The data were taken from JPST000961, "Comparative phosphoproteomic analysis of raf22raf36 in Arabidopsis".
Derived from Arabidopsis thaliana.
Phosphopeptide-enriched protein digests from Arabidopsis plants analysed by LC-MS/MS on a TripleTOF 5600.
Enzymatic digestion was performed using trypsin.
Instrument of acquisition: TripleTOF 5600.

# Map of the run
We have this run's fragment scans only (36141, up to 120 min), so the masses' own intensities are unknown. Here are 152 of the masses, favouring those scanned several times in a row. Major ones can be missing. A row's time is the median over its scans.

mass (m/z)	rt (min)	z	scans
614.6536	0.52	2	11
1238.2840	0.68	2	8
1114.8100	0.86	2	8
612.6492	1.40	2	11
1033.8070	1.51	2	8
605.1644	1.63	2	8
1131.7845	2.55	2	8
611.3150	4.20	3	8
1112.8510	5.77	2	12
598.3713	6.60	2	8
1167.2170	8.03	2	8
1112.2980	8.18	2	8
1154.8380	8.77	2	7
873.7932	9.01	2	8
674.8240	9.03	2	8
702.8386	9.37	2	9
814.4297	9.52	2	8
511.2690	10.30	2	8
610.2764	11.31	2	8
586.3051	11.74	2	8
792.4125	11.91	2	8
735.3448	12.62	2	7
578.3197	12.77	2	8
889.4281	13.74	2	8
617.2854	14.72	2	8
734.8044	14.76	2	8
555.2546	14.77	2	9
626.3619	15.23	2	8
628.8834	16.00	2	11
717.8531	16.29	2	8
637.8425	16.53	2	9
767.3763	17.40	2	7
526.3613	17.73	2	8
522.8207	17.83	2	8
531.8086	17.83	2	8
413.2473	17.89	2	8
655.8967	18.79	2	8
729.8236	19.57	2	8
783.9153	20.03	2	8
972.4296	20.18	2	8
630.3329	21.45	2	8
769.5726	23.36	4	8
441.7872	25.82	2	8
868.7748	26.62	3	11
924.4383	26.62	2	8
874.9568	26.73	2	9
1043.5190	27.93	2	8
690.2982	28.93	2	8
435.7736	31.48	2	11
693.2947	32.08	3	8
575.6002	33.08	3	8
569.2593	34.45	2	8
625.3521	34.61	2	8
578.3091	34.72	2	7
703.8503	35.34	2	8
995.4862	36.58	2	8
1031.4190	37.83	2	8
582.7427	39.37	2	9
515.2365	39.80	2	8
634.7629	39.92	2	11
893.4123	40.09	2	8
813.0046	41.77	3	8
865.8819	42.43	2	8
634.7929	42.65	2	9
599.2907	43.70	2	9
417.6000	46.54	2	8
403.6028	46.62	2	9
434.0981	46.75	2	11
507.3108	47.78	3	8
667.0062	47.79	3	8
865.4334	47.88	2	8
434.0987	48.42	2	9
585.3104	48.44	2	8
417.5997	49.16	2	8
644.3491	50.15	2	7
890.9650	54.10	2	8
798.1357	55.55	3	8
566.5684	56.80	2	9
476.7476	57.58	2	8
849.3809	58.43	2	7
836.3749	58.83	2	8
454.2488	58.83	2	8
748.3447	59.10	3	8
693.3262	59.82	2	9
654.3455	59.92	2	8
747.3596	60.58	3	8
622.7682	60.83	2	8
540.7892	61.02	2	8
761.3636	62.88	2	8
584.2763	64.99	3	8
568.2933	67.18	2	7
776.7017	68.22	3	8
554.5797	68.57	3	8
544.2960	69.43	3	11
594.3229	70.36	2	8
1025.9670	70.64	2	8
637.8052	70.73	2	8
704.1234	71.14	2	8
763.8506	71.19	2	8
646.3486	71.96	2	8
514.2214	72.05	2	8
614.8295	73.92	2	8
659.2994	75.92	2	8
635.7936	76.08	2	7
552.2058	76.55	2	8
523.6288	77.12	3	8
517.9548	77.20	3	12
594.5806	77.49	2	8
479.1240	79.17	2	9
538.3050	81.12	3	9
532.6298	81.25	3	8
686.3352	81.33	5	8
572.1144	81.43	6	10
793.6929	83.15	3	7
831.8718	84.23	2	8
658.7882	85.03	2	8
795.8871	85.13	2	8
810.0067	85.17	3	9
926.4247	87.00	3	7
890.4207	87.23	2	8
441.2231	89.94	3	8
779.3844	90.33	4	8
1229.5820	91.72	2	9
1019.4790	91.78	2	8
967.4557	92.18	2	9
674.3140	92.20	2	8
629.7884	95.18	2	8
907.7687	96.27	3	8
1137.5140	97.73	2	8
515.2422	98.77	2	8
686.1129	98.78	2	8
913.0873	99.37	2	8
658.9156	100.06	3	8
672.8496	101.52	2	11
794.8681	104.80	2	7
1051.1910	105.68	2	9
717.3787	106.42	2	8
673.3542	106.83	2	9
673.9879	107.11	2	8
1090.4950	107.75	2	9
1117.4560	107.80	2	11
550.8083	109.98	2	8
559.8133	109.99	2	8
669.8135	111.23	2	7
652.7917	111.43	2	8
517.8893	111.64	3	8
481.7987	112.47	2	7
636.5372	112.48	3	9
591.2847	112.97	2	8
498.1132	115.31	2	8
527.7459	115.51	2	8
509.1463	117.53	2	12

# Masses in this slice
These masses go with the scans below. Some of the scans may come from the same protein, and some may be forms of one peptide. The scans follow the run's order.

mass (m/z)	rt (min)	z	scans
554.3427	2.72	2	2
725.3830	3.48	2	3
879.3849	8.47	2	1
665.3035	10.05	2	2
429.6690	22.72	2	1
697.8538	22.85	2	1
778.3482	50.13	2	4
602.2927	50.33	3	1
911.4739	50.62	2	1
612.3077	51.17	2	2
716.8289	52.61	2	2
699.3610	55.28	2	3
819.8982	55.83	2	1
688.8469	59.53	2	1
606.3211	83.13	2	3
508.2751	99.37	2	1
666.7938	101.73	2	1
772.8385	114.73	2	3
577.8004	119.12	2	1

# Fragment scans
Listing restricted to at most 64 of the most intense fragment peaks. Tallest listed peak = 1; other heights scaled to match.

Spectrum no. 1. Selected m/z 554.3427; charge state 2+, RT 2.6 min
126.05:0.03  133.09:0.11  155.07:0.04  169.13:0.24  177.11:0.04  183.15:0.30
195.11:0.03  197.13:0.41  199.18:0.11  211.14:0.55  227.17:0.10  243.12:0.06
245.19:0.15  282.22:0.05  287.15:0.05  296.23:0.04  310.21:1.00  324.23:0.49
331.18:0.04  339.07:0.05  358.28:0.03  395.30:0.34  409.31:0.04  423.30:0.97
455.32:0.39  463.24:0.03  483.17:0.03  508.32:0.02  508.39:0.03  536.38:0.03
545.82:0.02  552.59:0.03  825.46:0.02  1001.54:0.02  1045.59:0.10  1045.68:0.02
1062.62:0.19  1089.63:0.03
Interpretation: unassigned

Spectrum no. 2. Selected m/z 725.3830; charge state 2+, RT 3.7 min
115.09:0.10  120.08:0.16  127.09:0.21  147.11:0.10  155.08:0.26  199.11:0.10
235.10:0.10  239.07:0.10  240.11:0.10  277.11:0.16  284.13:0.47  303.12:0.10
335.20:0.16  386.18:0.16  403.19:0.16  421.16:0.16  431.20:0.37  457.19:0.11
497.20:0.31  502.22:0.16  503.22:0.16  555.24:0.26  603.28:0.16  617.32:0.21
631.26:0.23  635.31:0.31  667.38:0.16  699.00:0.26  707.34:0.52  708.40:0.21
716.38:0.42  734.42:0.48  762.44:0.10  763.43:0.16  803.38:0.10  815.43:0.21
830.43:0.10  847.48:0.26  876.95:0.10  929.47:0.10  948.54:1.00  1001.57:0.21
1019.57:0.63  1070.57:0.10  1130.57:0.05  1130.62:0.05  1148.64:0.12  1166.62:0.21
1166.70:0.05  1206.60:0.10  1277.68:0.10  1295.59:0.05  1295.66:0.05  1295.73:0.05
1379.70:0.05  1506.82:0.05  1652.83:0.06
Interpretation: GPEFATIVNSVTSK
Assignment confidence: 99%
Matched peaks: 120.08 is imm. F, 147.11 is y1, 155.08 is b2, 284.13 is b3, 335.20 is y3, 502.22 is b5, 603.28 is b6, 617.32 is y6-H2O, 716.38 is precursor-H2O++, 734.42 is y7, 815.43 is b8, 847.48 is y8, 929.47 is b9, 948.54 is y9, 1001.57 is y10-H2O, 1019.57 is y10, 1148.64 is y11-H2O, 1166.62 is y11, 1277.68 is y12-H2O, 1295.66 is y12

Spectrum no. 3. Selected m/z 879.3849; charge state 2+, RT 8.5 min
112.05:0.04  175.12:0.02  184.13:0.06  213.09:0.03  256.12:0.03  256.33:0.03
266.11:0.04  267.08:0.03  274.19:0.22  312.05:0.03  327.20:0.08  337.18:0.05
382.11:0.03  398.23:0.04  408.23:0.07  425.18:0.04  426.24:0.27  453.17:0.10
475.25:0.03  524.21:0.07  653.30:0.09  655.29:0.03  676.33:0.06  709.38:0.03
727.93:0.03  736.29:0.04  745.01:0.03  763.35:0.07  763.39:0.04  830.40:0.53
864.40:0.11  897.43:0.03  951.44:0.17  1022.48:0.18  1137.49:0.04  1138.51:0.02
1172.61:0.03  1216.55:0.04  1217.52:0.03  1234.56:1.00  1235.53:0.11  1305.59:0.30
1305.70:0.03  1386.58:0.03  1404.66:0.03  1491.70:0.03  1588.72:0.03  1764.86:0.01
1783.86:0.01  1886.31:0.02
Interpretation: VS[+79.9663]SVAPDASTSGTEDVR
Assignment confidence: 95%
Matched peaks: 175.12 is y1, 213.09 is int(PD), 267.08 is b2, 274.19 is y2, 425.18 is a4, 426.24 is b5-H3PO4, 453.17 is b4, 524.21 is b5, 653.30 is y13++, 676.33 is y6, 736.29 is b7, 763.35 is y7, 830.40 is precursor-H3PO4++, 864.40 is y8, 897.43 is b10-H3PO4, 951.44 is y9, 1022.48 is y10, 1137.49 is y11, 1216.55 is y12-H2O, 1217.52 is y12-NH3, 1234.56 is y12, 1305.59 is y13, 1386.58 is b15-H3PO4, 1404.66 is y14, 1491.70 is y15

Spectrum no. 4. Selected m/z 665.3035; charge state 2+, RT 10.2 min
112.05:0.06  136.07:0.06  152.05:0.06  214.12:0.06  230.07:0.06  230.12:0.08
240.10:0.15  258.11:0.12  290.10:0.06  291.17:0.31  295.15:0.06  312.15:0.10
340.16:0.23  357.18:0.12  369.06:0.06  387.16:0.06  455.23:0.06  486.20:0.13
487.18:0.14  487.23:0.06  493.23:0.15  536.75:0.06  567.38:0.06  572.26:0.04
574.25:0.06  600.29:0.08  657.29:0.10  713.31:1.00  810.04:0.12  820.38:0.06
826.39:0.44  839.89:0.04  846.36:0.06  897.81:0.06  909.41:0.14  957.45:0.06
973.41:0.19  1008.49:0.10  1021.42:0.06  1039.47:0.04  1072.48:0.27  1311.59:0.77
Interpretation: QEVM[+15.9949]IGYSDSGK
Assignment confidence: 99%
Matched peaks: 240.10 is b2-H2O, 258.11 is b2, 290.10 is int(SDS), 291.17 is y3, 340.16 is b3-NH3, 357.18 is b3, 486.20 is b4-H2O, 487.18 is b4-NH3, 487.23 is y9++, 493.23 is y5, 536.75 is y10++, 657.29 is b6-NH3, 713.31 is y7, 826.39 is y8, 1021.42 is b9-H2O, 1072.48 is y10

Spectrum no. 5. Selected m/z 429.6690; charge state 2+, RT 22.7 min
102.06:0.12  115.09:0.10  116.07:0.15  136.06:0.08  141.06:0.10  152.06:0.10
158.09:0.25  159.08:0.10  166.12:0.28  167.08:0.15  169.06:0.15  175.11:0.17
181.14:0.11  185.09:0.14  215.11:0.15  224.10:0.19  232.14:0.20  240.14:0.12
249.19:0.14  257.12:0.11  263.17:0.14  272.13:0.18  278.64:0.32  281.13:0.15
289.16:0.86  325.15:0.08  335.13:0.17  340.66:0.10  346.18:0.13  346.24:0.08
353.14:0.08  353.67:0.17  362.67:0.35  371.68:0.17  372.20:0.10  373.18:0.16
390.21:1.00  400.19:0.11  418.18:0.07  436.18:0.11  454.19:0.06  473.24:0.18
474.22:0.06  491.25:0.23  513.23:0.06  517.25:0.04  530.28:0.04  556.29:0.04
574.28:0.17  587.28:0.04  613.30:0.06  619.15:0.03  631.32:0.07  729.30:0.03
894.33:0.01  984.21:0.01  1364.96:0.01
Interpretation: EGT[+79.9663]TTGGR
Assignment confidence: 85%
Matched peaks: 102.06 is a1, 158.09 is y1-NH3, 159.08 is a2, 169.06 is b2-H2O, 215.11 is y2-NH3, 232.14 is y2, 272.13 is y3-NH3, 289.16 is y3, 372.20 is y4-H2O, 373.18 is y4-NH3, 390.21 is y4, 473.24 is y5-H2O, 491.25 is y5, 631.32 is y7-H3PO4

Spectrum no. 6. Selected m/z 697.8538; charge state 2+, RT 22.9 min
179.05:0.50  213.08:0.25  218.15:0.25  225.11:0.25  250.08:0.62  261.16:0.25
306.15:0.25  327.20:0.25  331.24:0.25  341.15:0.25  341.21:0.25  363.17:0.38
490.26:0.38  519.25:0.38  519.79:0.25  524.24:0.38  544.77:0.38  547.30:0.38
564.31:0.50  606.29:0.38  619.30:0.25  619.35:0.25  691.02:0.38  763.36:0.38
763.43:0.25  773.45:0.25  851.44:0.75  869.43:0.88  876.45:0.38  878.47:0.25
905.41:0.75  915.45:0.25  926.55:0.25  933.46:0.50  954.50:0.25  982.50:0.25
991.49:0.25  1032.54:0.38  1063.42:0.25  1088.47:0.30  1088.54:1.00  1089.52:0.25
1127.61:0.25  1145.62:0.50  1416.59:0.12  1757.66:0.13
Interpretation: AAYALSEGLGVIAC[+57.0215]
Assignment confidence: 99%
Matched peaks: 179.05 is y1, 250.08 is y2, 306.15 is b3, 327.20 is int(GLGV), 341.21 is int(GVIA), 363.17 is y3, 490.26 is b5, 519.25 is y5, 763.36 is b8, 876.45 is b9, 915.45 is b10-H2O, 933.46 is b10, 1032.54 is b11, 1127.61 is b12-H2O, 1145.62 is b12

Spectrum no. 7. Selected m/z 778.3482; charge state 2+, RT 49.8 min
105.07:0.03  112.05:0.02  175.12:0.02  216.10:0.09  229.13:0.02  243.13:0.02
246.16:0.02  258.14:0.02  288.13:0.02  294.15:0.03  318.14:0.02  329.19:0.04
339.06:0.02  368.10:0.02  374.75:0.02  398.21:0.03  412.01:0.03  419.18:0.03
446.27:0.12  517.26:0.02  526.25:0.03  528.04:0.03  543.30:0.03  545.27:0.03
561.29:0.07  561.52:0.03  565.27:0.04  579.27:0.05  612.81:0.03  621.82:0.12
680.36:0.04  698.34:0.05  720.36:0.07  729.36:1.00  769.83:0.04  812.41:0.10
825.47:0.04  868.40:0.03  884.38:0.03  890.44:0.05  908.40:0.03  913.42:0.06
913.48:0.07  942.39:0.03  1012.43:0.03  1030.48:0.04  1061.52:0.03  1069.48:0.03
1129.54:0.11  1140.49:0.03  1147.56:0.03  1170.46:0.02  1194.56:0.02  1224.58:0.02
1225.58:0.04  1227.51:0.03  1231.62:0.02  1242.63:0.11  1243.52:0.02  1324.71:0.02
Interpretation: SQLSFT[+79.9663]NHDSLAR
Assignment confidence: 50%
Lower-ranked matches: SQLS[+79.9663]FTNHDSLAR [50%]
The peaks do not settle the modification site.
Matched peaks for the leading candidate: 216.10 is b2, 229.13 is y2-NH3, 246.16 is y2, 398.21 is b4-H2O, 446.27 is y4, 543.30 is y5-H2O, 545.27 is b5-H2O, 561.29 is y5, 565.27 is y10-H3PO4++, 621.82 is y11-H3PO4++, 729.36 is precursor-H3PO4++, 769.83 is precursor-NH3++, 812.41 is y7, 1012.43 is b9-H3PO4, 1129.54 is y10-H3PO4, 1140.49 is y9, 1227.51 is y10, 1242.63 is y11-H3PO4

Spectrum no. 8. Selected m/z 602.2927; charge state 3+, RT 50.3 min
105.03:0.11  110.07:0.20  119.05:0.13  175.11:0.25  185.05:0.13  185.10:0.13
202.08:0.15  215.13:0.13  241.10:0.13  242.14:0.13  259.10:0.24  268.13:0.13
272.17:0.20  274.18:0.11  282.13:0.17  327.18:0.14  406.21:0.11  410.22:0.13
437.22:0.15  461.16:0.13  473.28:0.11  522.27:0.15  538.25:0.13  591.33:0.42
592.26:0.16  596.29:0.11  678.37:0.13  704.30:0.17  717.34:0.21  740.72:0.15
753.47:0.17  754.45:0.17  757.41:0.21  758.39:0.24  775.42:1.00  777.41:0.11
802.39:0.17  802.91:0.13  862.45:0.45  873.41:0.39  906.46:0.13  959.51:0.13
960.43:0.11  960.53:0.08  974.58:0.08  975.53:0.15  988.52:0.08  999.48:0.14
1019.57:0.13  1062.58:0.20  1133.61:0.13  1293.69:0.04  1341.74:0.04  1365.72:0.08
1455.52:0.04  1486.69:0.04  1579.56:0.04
Interpretation: SNGLTTASLSPSPS[+79.9663]LHR
Assignment confidence: 90%
Lower-ranked matches: SNGLTTASLSPS[+79.9663]PSLHR [5%]
The peaks do not settle the modification site.
Matched peaks for the leading candidate: 185.05 is b2-NH3, 202.08 is b2, 241.10 is b3-H2O, 259.10 is b3, 591.33 is y5-H3PO4, 592.26 is y4, 596.29 is precursor-H2O+++, 678.37 is y6-H3PO4, 717.34 is y13++, 775.42 is y7-H3PO4, 802.39 is y15++, 862.45 is y8-H3PO4, 873.41 is y7, 960.43 is y8, 975.53 is y9-H3PO4, 1062.58 is y10-H3PO4, 1133.61 is y11-H3PO4

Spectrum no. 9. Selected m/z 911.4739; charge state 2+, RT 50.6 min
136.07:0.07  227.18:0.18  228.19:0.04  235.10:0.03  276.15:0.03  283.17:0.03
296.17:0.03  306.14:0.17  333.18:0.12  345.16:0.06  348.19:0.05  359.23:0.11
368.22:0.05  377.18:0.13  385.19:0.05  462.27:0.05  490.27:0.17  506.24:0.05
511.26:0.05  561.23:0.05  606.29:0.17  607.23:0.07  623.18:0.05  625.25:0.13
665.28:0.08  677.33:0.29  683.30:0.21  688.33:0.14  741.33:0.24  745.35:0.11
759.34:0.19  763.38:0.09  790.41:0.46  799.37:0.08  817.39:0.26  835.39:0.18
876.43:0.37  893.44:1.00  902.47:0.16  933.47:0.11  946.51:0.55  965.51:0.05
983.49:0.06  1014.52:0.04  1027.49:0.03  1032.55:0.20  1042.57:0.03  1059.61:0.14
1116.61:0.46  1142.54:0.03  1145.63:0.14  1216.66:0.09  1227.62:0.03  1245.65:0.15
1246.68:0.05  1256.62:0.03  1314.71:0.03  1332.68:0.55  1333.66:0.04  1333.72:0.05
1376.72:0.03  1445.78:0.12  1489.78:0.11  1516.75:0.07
Relative to scan 6, this peptide measures about 427.24 Da heavier. Shared peaks include scan 6's b3, b5, b10, b11 and b12. Shifted by that mass: scan 6's y1 to 606.29 (y5 here), y2 to 677.33 (y6 here), y3 to 790.41 (y7 here), y5 to 946.51 (y9 here).
Interpretation: AAYALSEGLGVIAC[+57.0215]IGEK
Assignment confidence: 99%
Matched peaks: 136.07 is imm. Y, 276.15 is y2, 306.14 is b3, 333.18 is y3, 345.16 is int(IAC[+57.0215]), 348.19 is int(YAL), 377.18 is b4, 490.27 is b5, 606.29 is y5, 677.33 is y6, 688.33 is b7-H2O, 745.35 is b8-H2O, 790.41 is y7, 902.47 is precursor-H2O++, 933.47 is b10, 946.51 is y9, 1014.52 is b11-H2O, 1032.55 is b11, 1042.57 is y10-NH3, 1116.61 is y11, 1145.63 is b12, 1216.66 is b13, 1227.62 is y12-H2O, 1245.65 is y12, 1332.68 is y13, 1445.78 is y14, 1489.78 is b15

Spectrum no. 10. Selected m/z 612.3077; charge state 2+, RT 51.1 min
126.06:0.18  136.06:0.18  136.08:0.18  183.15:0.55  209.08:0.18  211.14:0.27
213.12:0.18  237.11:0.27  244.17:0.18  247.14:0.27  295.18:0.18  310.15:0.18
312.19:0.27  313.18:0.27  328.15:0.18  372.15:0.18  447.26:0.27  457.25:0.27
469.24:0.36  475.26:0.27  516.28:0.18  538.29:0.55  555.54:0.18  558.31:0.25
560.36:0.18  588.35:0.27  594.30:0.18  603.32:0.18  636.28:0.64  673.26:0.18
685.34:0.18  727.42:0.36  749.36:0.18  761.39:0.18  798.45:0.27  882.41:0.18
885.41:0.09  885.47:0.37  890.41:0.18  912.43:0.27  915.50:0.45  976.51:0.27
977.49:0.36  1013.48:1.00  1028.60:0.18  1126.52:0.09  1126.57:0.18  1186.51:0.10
Interpretation: PLTYIPQS[+79.9663]PK
Assignment confidence: 99%
Matched peaks: 183.15 is a2, 211.14 is b2, 244.17 is y2, 312.19 is b3, 447.26 is a4, 457.25 is b4-H2O, 475.26 is b4, 538.29 is y5-H3PO4, 588.35 is b5, 636.28 is y5, 749.36 is y6, 912.43 is y7, 915.50 is y8-H3PO4, 1013.48 is y8, 1028.60 is y9-H3PO4, 1126.57 is y9

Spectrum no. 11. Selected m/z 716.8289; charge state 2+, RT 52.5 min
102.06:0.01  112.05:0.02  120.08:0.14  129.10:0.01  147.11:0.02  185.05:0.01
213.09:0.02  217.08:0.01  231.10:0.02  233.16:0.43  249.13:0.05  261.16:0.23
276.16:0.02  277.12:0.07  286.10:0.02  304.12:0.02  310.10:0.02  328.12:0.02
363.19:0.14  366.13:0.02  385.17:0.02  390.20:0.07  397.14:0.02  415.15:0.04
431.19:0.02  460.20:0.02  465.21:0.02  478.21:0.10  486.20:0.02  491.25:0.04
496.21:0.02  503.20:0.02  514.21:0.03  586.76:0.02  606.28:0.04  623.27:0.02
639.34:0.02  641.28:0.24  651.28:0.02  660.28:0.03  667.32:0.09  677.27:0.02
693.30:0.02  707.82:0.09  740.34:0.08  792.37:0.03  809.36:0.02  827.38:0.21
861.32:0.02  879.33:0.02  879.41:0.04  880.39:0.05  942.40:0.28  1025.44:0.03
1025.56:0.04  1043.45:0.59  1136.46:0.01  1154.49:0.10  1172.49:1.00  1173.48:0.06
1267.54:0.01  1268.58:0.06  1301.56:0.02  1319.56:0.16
Interpretation: LFETDSVYDSEK
Assignment confidence: 99%
Matched peaks: 120.08 is imm. F, 129.10 is y1-H2O, 147.11 is y1, 233.16 is a2, 261.16 is b2, 277.12 is int(FE), 286.10 is int(TDS-H2O), 304.12 is int(TDS), 363.19 is y3, 390.20 is b3, 460.20 is y4-H2O, 478.21 is y4, 491.25 is b4, 586.76 is y10++, 606.28 is b5, 623.27 is y5-H2O, 641.28 is y5, 651.28 is y11-H2O++, 660.28 is y11++, 693.30 is b6, 707.82 is precursor-H2O++, 740.34 is y6, 792.37 is b7, 809.36 is y7-H2O, 827.38 is y7, 942.40 is y8, 1025.44 is y9-H2O, 1043.45 is y9, 1154.49 is y10-H2O, 1172.49 is y10, 1301.56 is y11-H2O, 1319.56 is y11

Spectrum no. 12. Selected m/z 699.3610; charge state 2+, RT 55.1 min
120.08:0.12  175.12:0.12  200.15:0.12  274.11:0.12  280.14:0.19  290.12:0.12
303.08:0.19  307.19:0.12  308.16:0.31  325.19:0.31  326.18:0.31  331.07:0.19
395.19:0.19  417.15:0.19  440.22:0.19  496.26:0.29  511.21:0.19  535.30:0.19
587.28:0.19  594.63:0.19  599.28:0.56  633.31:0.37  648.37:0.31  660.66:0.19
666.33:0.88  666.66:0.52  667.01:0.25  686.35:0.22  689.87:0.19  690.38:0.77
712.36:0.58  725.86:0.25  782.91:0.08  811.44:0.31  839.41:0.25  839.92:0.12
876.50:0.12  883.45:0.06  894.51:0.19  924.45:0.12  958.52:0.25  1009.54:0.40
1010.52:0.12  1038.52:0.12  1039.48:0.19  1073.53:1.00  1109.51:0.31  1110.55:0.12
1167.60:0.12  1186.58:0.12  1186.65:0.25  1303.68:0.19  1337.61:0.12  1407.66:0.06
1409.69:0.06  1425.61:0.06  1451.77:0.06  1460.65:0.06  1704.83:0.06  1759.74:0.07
Interpretation: NPIDFVLGFM[+15.9949]TK
Assignment confidence: 99%
Matched peaks: 120.08 is imm. F, 308.16 is b3-NH3, 325.19 is b3, 395.19 is y3, 440.22 is b4, 587.28 is b5, 599.28 is y5, 648.37 is y6-CH4SO, 686.35 is b6, 712.36 is y6, 811.44 is y7, 958.52 is y8, 1009.54 is y9-CH4SO, 1073.53 is y9

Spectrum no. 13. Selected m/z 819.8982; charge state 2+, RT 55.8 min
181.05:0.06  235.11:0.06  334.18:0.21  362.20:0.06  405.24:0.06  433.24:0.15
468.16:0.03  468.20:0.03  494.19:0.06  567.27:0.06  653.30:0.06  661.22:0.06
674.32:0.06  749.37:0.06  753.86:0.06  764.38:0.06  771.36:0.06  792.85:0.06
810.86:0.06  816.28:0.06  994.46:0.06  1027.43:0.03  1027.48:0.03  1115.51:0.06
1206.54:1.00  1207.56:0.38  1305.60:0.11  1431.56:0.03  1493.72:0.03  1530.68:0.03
Interpretation: YAVVPDETGLTDGSSK
Assignment confidence: 90%
Matched peaks: 235.11 is b2, 334.18 is b3, 433.24 is b4, 653.30 is y13++, 764.38 is y8, 994.46 is y10, 1027.48 is b10-H2O, 1206.54 is y12, 1305.60 is y13

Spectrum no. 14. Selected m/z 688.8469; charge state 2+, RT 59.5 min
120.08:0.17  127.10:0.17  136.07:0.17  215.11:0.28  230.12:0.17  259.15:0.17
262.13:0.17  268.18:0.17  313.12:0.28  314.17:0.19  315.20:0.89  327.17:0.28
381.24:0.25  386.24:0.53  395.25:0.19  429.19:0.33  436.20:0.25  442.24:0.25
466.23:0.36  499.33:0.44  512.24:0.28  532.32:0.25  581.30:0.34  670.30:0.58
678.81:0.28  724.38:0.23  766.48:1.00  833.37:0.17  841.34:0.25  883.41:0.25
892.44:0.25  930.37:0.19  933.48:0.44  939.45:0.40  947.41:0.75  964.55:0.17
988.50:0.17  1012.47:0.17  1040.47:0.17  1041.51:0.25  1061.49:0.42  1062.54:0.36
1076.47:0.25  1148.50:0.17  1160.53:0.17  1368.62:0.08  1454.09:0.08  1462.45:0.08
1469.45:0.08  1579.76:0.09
Interpretation: VDVES[+79.9663]PAVLAPAK isolated at M+1
Assignment confidence: 99%
Matched peaks: 314.17 is b3, 315.20 is y3, 386.24 is y4, 499.33 is y5, 512.24 is b5-H3PO4, 532.32 is y11-H3PO4++, 581.30 is y11++, 766.48 is y8, 933.48 is y9, 964.55 is y10-H3PO4, 1061.49 is b10, 1062.54 is y10

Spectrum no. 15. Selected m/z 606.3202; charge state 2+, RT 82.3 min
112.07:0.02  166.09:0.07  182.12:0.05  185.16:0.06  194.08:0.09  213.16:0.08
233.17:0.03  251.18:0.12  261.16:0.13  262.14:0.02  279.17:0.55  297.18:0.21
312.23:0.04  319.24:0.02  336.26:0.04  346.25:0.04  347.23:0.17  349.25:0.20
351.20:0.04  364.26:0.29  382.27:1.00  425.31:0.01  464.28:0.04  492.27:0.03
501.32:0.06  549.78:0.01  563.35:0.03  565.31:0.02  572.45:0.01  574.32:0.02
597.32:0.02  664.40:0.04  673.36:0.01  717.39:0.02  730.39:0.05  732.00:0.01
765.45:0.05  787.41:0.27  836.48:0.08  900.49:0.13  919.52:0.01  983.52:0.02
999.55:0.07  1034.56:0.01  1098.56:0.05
Interpretation: IDM[+15.9949]ATTVLGFK
Assignment confidence: 90%
Matched peaks: 351.20 is y3, 464.28 is y4, 492.27 is y9++, 549.78 is y10++, 563.35 is y5, 574.32 is precursor-CH4SO++, 597.32 is precursor-H2O++, 664.40 is y6, 765.45 is y7, 836.48 is y8, 919.52 is y9-CH4SO, 983.52 is y9

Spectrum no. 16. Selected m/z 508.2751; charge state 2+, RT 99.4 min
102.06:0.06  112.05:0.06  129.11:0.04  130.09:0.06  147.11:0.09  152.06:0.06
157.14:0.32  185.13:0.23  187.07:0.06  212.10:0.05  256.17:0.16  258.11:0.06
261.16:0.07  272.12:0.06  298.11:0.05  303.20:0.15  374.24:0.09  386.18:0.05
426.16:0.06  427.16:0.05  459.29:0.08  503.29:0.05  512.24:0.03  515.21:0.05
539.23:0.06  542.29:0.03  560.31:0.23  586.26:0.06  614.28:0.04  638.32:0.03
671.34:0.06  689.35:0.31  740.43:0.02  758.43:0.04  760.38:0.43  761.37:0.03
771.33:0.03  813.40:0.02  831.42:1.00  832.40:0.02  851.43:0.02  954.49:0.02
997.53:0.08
Interpretation: ALAAEGEAGVK
Assignment confidence: 99%
Matched peaks: 147.11 is y1, 185.13 is b2, 256.17 is b3, 303.20 is y3, 374.24 is y4, 503.29 is y5, 542.29 is y6-H2O, 560.31 is y6, 671.34 is y7-H2O, 689.35 is y7, 760.38 is y8, 813.40 is y9-H2O, 831.42 is y9, 851.43 is b10-H2O

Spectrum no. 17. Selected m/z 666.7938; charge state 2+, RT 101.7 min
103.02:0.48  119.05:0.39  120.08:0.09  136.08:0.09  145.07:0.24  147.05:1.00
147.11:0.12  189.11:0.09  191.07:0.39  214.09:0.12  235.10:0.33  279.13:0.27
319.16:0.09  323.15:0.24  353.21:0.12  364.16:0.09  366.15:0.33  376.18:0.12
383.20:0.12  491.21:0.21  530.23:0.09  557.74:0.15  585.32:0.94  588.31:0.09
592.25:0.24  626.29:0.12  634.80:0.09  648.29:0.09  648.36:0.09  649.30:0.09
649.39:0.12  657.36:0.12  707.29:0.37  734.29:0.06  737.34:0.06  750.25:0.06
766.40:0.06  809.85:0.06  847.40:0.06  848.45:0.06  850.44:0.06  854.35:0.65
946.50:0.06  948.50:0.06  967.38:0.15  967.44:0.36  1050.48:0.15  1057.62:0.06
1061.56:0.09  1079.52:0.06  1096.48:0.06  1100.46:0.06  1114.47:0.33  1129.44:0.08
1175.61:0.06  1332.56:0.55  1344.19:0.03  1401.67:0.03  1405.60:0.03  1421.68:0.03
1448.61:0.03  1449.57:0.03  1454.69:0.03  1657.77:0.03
Interpretation: AFM[+15.9949]LFDTDGDGK
Assignment confidence: 99%
Matched peaks: 120.08 is imm. F, 147.11 is y1, 319.16 is y3, 366.15 is b3, 376.18 is y4, 491.21 is y5, 557.74 is y10++, 592.25 is y6, 626.29 is b5, 707.29 is y7, 854.35 is y8, 967.44 is y9, 1050.48 is y10-CH4SO, 1114.47 is y10, 1129.44 is b10

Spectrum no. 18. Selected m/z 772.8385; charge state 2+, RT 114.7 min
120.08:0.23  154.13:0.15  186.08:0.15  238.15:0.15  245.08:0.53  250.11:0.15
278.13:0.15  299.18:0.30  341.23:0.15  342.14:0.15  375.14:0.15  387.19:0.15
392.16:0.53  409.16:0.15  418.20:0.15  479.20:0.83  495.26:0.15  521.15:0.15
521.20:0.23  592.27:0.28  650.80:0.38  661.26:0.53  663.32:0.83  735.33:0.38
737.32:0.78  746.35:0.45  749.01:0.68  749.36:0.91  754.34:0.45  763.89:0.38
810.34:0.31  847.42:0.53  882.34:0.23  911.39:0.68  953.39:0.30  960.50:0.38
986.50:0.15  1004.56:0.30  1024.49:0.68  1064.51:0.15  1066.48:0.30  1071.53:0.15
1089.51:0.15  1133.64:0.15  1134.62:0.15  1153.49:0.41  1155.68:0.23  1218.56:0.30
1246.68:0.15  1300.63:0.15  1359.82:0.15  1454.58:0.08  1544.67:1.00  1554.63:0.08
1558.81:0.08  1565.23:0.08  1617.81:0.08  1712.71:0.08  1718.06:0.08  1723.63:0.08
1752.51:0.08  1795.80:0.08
Interpretation: DEFELTM[+15.9949]ALSGC[+57.0215]R
Assignment confidence: 99%
Matched peaks: 120.08 is imm. F, 245.08 is b2, 375.14 is y3-NH3, 479.20 is y4, 521.20 is b4, 650.80 is y11++, 663.32 is y6, 735.33 is b6, 746.35 is y7-CH4SO, 882.34 is b7, 911.39 is y8, 953.39 is b8, 1024.49 is y9, 1066.48 is b9, 1153.49 is b10, 1544.67 is precursor

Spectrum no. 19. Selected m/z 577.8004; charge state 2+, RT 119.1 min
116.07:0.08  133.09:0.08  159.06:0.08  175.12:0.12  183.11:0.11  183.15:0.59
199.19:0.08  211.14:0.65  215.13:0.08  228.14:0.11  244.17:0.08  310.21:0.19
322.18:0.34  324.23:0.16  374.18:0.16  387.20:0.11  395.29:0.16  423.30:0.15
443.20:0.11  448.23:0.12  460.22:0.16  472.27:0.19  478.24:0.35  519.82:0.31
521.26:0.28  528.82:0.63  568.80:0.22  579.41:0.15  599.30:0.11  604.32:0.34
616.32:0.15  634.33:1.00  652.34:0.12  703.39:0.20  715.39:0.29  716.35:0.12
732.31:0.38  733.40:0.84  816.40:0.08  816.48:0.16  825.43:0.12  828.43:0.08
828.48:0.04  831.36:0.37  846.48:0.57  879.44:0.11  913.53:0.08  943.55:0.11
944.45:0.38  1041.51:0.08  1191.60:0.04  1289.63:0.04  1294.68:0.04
Interpretation: LPLVGVSS[+79.9663]FR
Assignment confidence: 60%
Lower-ranked matches: LPLVGVS[+79.9663]SFR [35%]
The peaks do not settle the modification site.
Matched peaks for the leading candidate: 175.12 is y1, 183.15 is a2, 211.14 is b2, 310.21 is int(PLV), 322.18 is y2, 324.23 is b3, 423.30 is b4, 472.27 is y9-H3PO4++, 478.24 is y4-H3PO4, 521.26 is y9++, 528.82 is precursor-H3PO4++, 568.80 is precursor-H2O++, 634.33 is y6-H3PO4, 732.31 is y6, 733.40 is y7-H3PO4, 831.36 is y7, 846.48 is y8-H3PO4, 943.55 is y9-H3PO4, 944.45 is y8, 1041.51 is y9

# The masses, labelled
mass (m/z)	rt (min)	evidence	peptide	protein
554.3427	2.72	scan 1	unassigned	-
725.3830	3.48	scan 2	GPEFATIVNSVTSK	TIM
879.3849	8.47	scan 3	VS[+79.9663]SVAPDASTSGTEDVR	M3KE1
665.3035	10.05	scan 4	QEVM[+15.9949]IGYSDSGK	PPC2 (or a close relative)
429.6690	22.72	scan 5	EGT[+79.9663]TTGGR	F13I12.120
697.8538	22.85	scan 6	AAYALSEGLGVIAC[+57.0215]	TIM
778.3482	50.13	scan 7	SQLSFT[+79.9663]NHDSLAR (site uncertain)	BHLH128
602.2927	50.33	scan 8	SNGLTTASLSPSPS[+79.9663]LHR (site uncertain)	Uncharacterized protein (A0A178VVV6)
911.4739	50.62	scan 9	AAYALSEGLGVIAC[+57.0215]IGEK	TIM
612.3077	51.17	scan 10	PLTYIPQS[+79.9663]PK	Uncharacterized protein (A0A178VVV6)
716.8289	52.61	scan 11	LFETDSVYDSEK	CPN60A1
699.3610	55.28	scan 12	NPIDFVLGFM[+15.9949]TK	F13I12.120
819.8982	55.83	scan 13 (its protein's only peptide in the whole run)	YAVVPDETGLTDGSSK	UVR8 (rests on one peptide)
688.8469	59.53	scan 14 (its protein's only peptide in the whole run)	VDVES[+79.9663]PAVLAPAK isolated at M+1	DBP (rests on one peptide)
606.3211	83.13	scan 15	IDM[+15.9949]ATTVLGFK	a variant or close relative of GLO1
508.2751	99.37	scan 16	ALAAEGEAGVK	a variant or close relative of GLO1
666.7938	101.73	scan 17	AFM[+15.9949]LFDTDGDGK	CML13 (or a close relative)
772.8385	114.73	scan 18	DEFELTM[+15.9949]ALSGC[+57.0215]R	GLO1 (or a close relative)
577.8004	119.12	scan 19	LPLVGVSS[+79.9663]FR (site uncertain)	M3KE1

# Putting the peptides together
- Scans 2, 6 and 9: 3 peptides of Triosephosphate isomerase, chloroplastic (TIM, Q9SKP6). These scans cover residues 173-190 and 298-311 of its 315 residues.
- Scans 3 and 19: 2 peptides of MAP3K epsilon protein kinase 1 (M3KE1, Q9LJD8). These scans cover residues 331-340 and 853-869 of its 1368 residues.
- Scans 5 and 12: 2 peptides of Thylakoid soluble phosphoprotein (F13I12.120, Q9SD66). These scans cover residues 33-44 and 62-69 of its 100 residues.
- Scans 8 and 10: 2 peptides of Uncharacterized protein (AXX17_At2g15340, A0A178VVV6). These scans cover residues 39-48 and 52-68 of its 952 residues.
- Scans 15, 16 and 18: 3 peptides of Glycolate oxidase 1 (GLO1, Q9LRR9) or of its close relatives.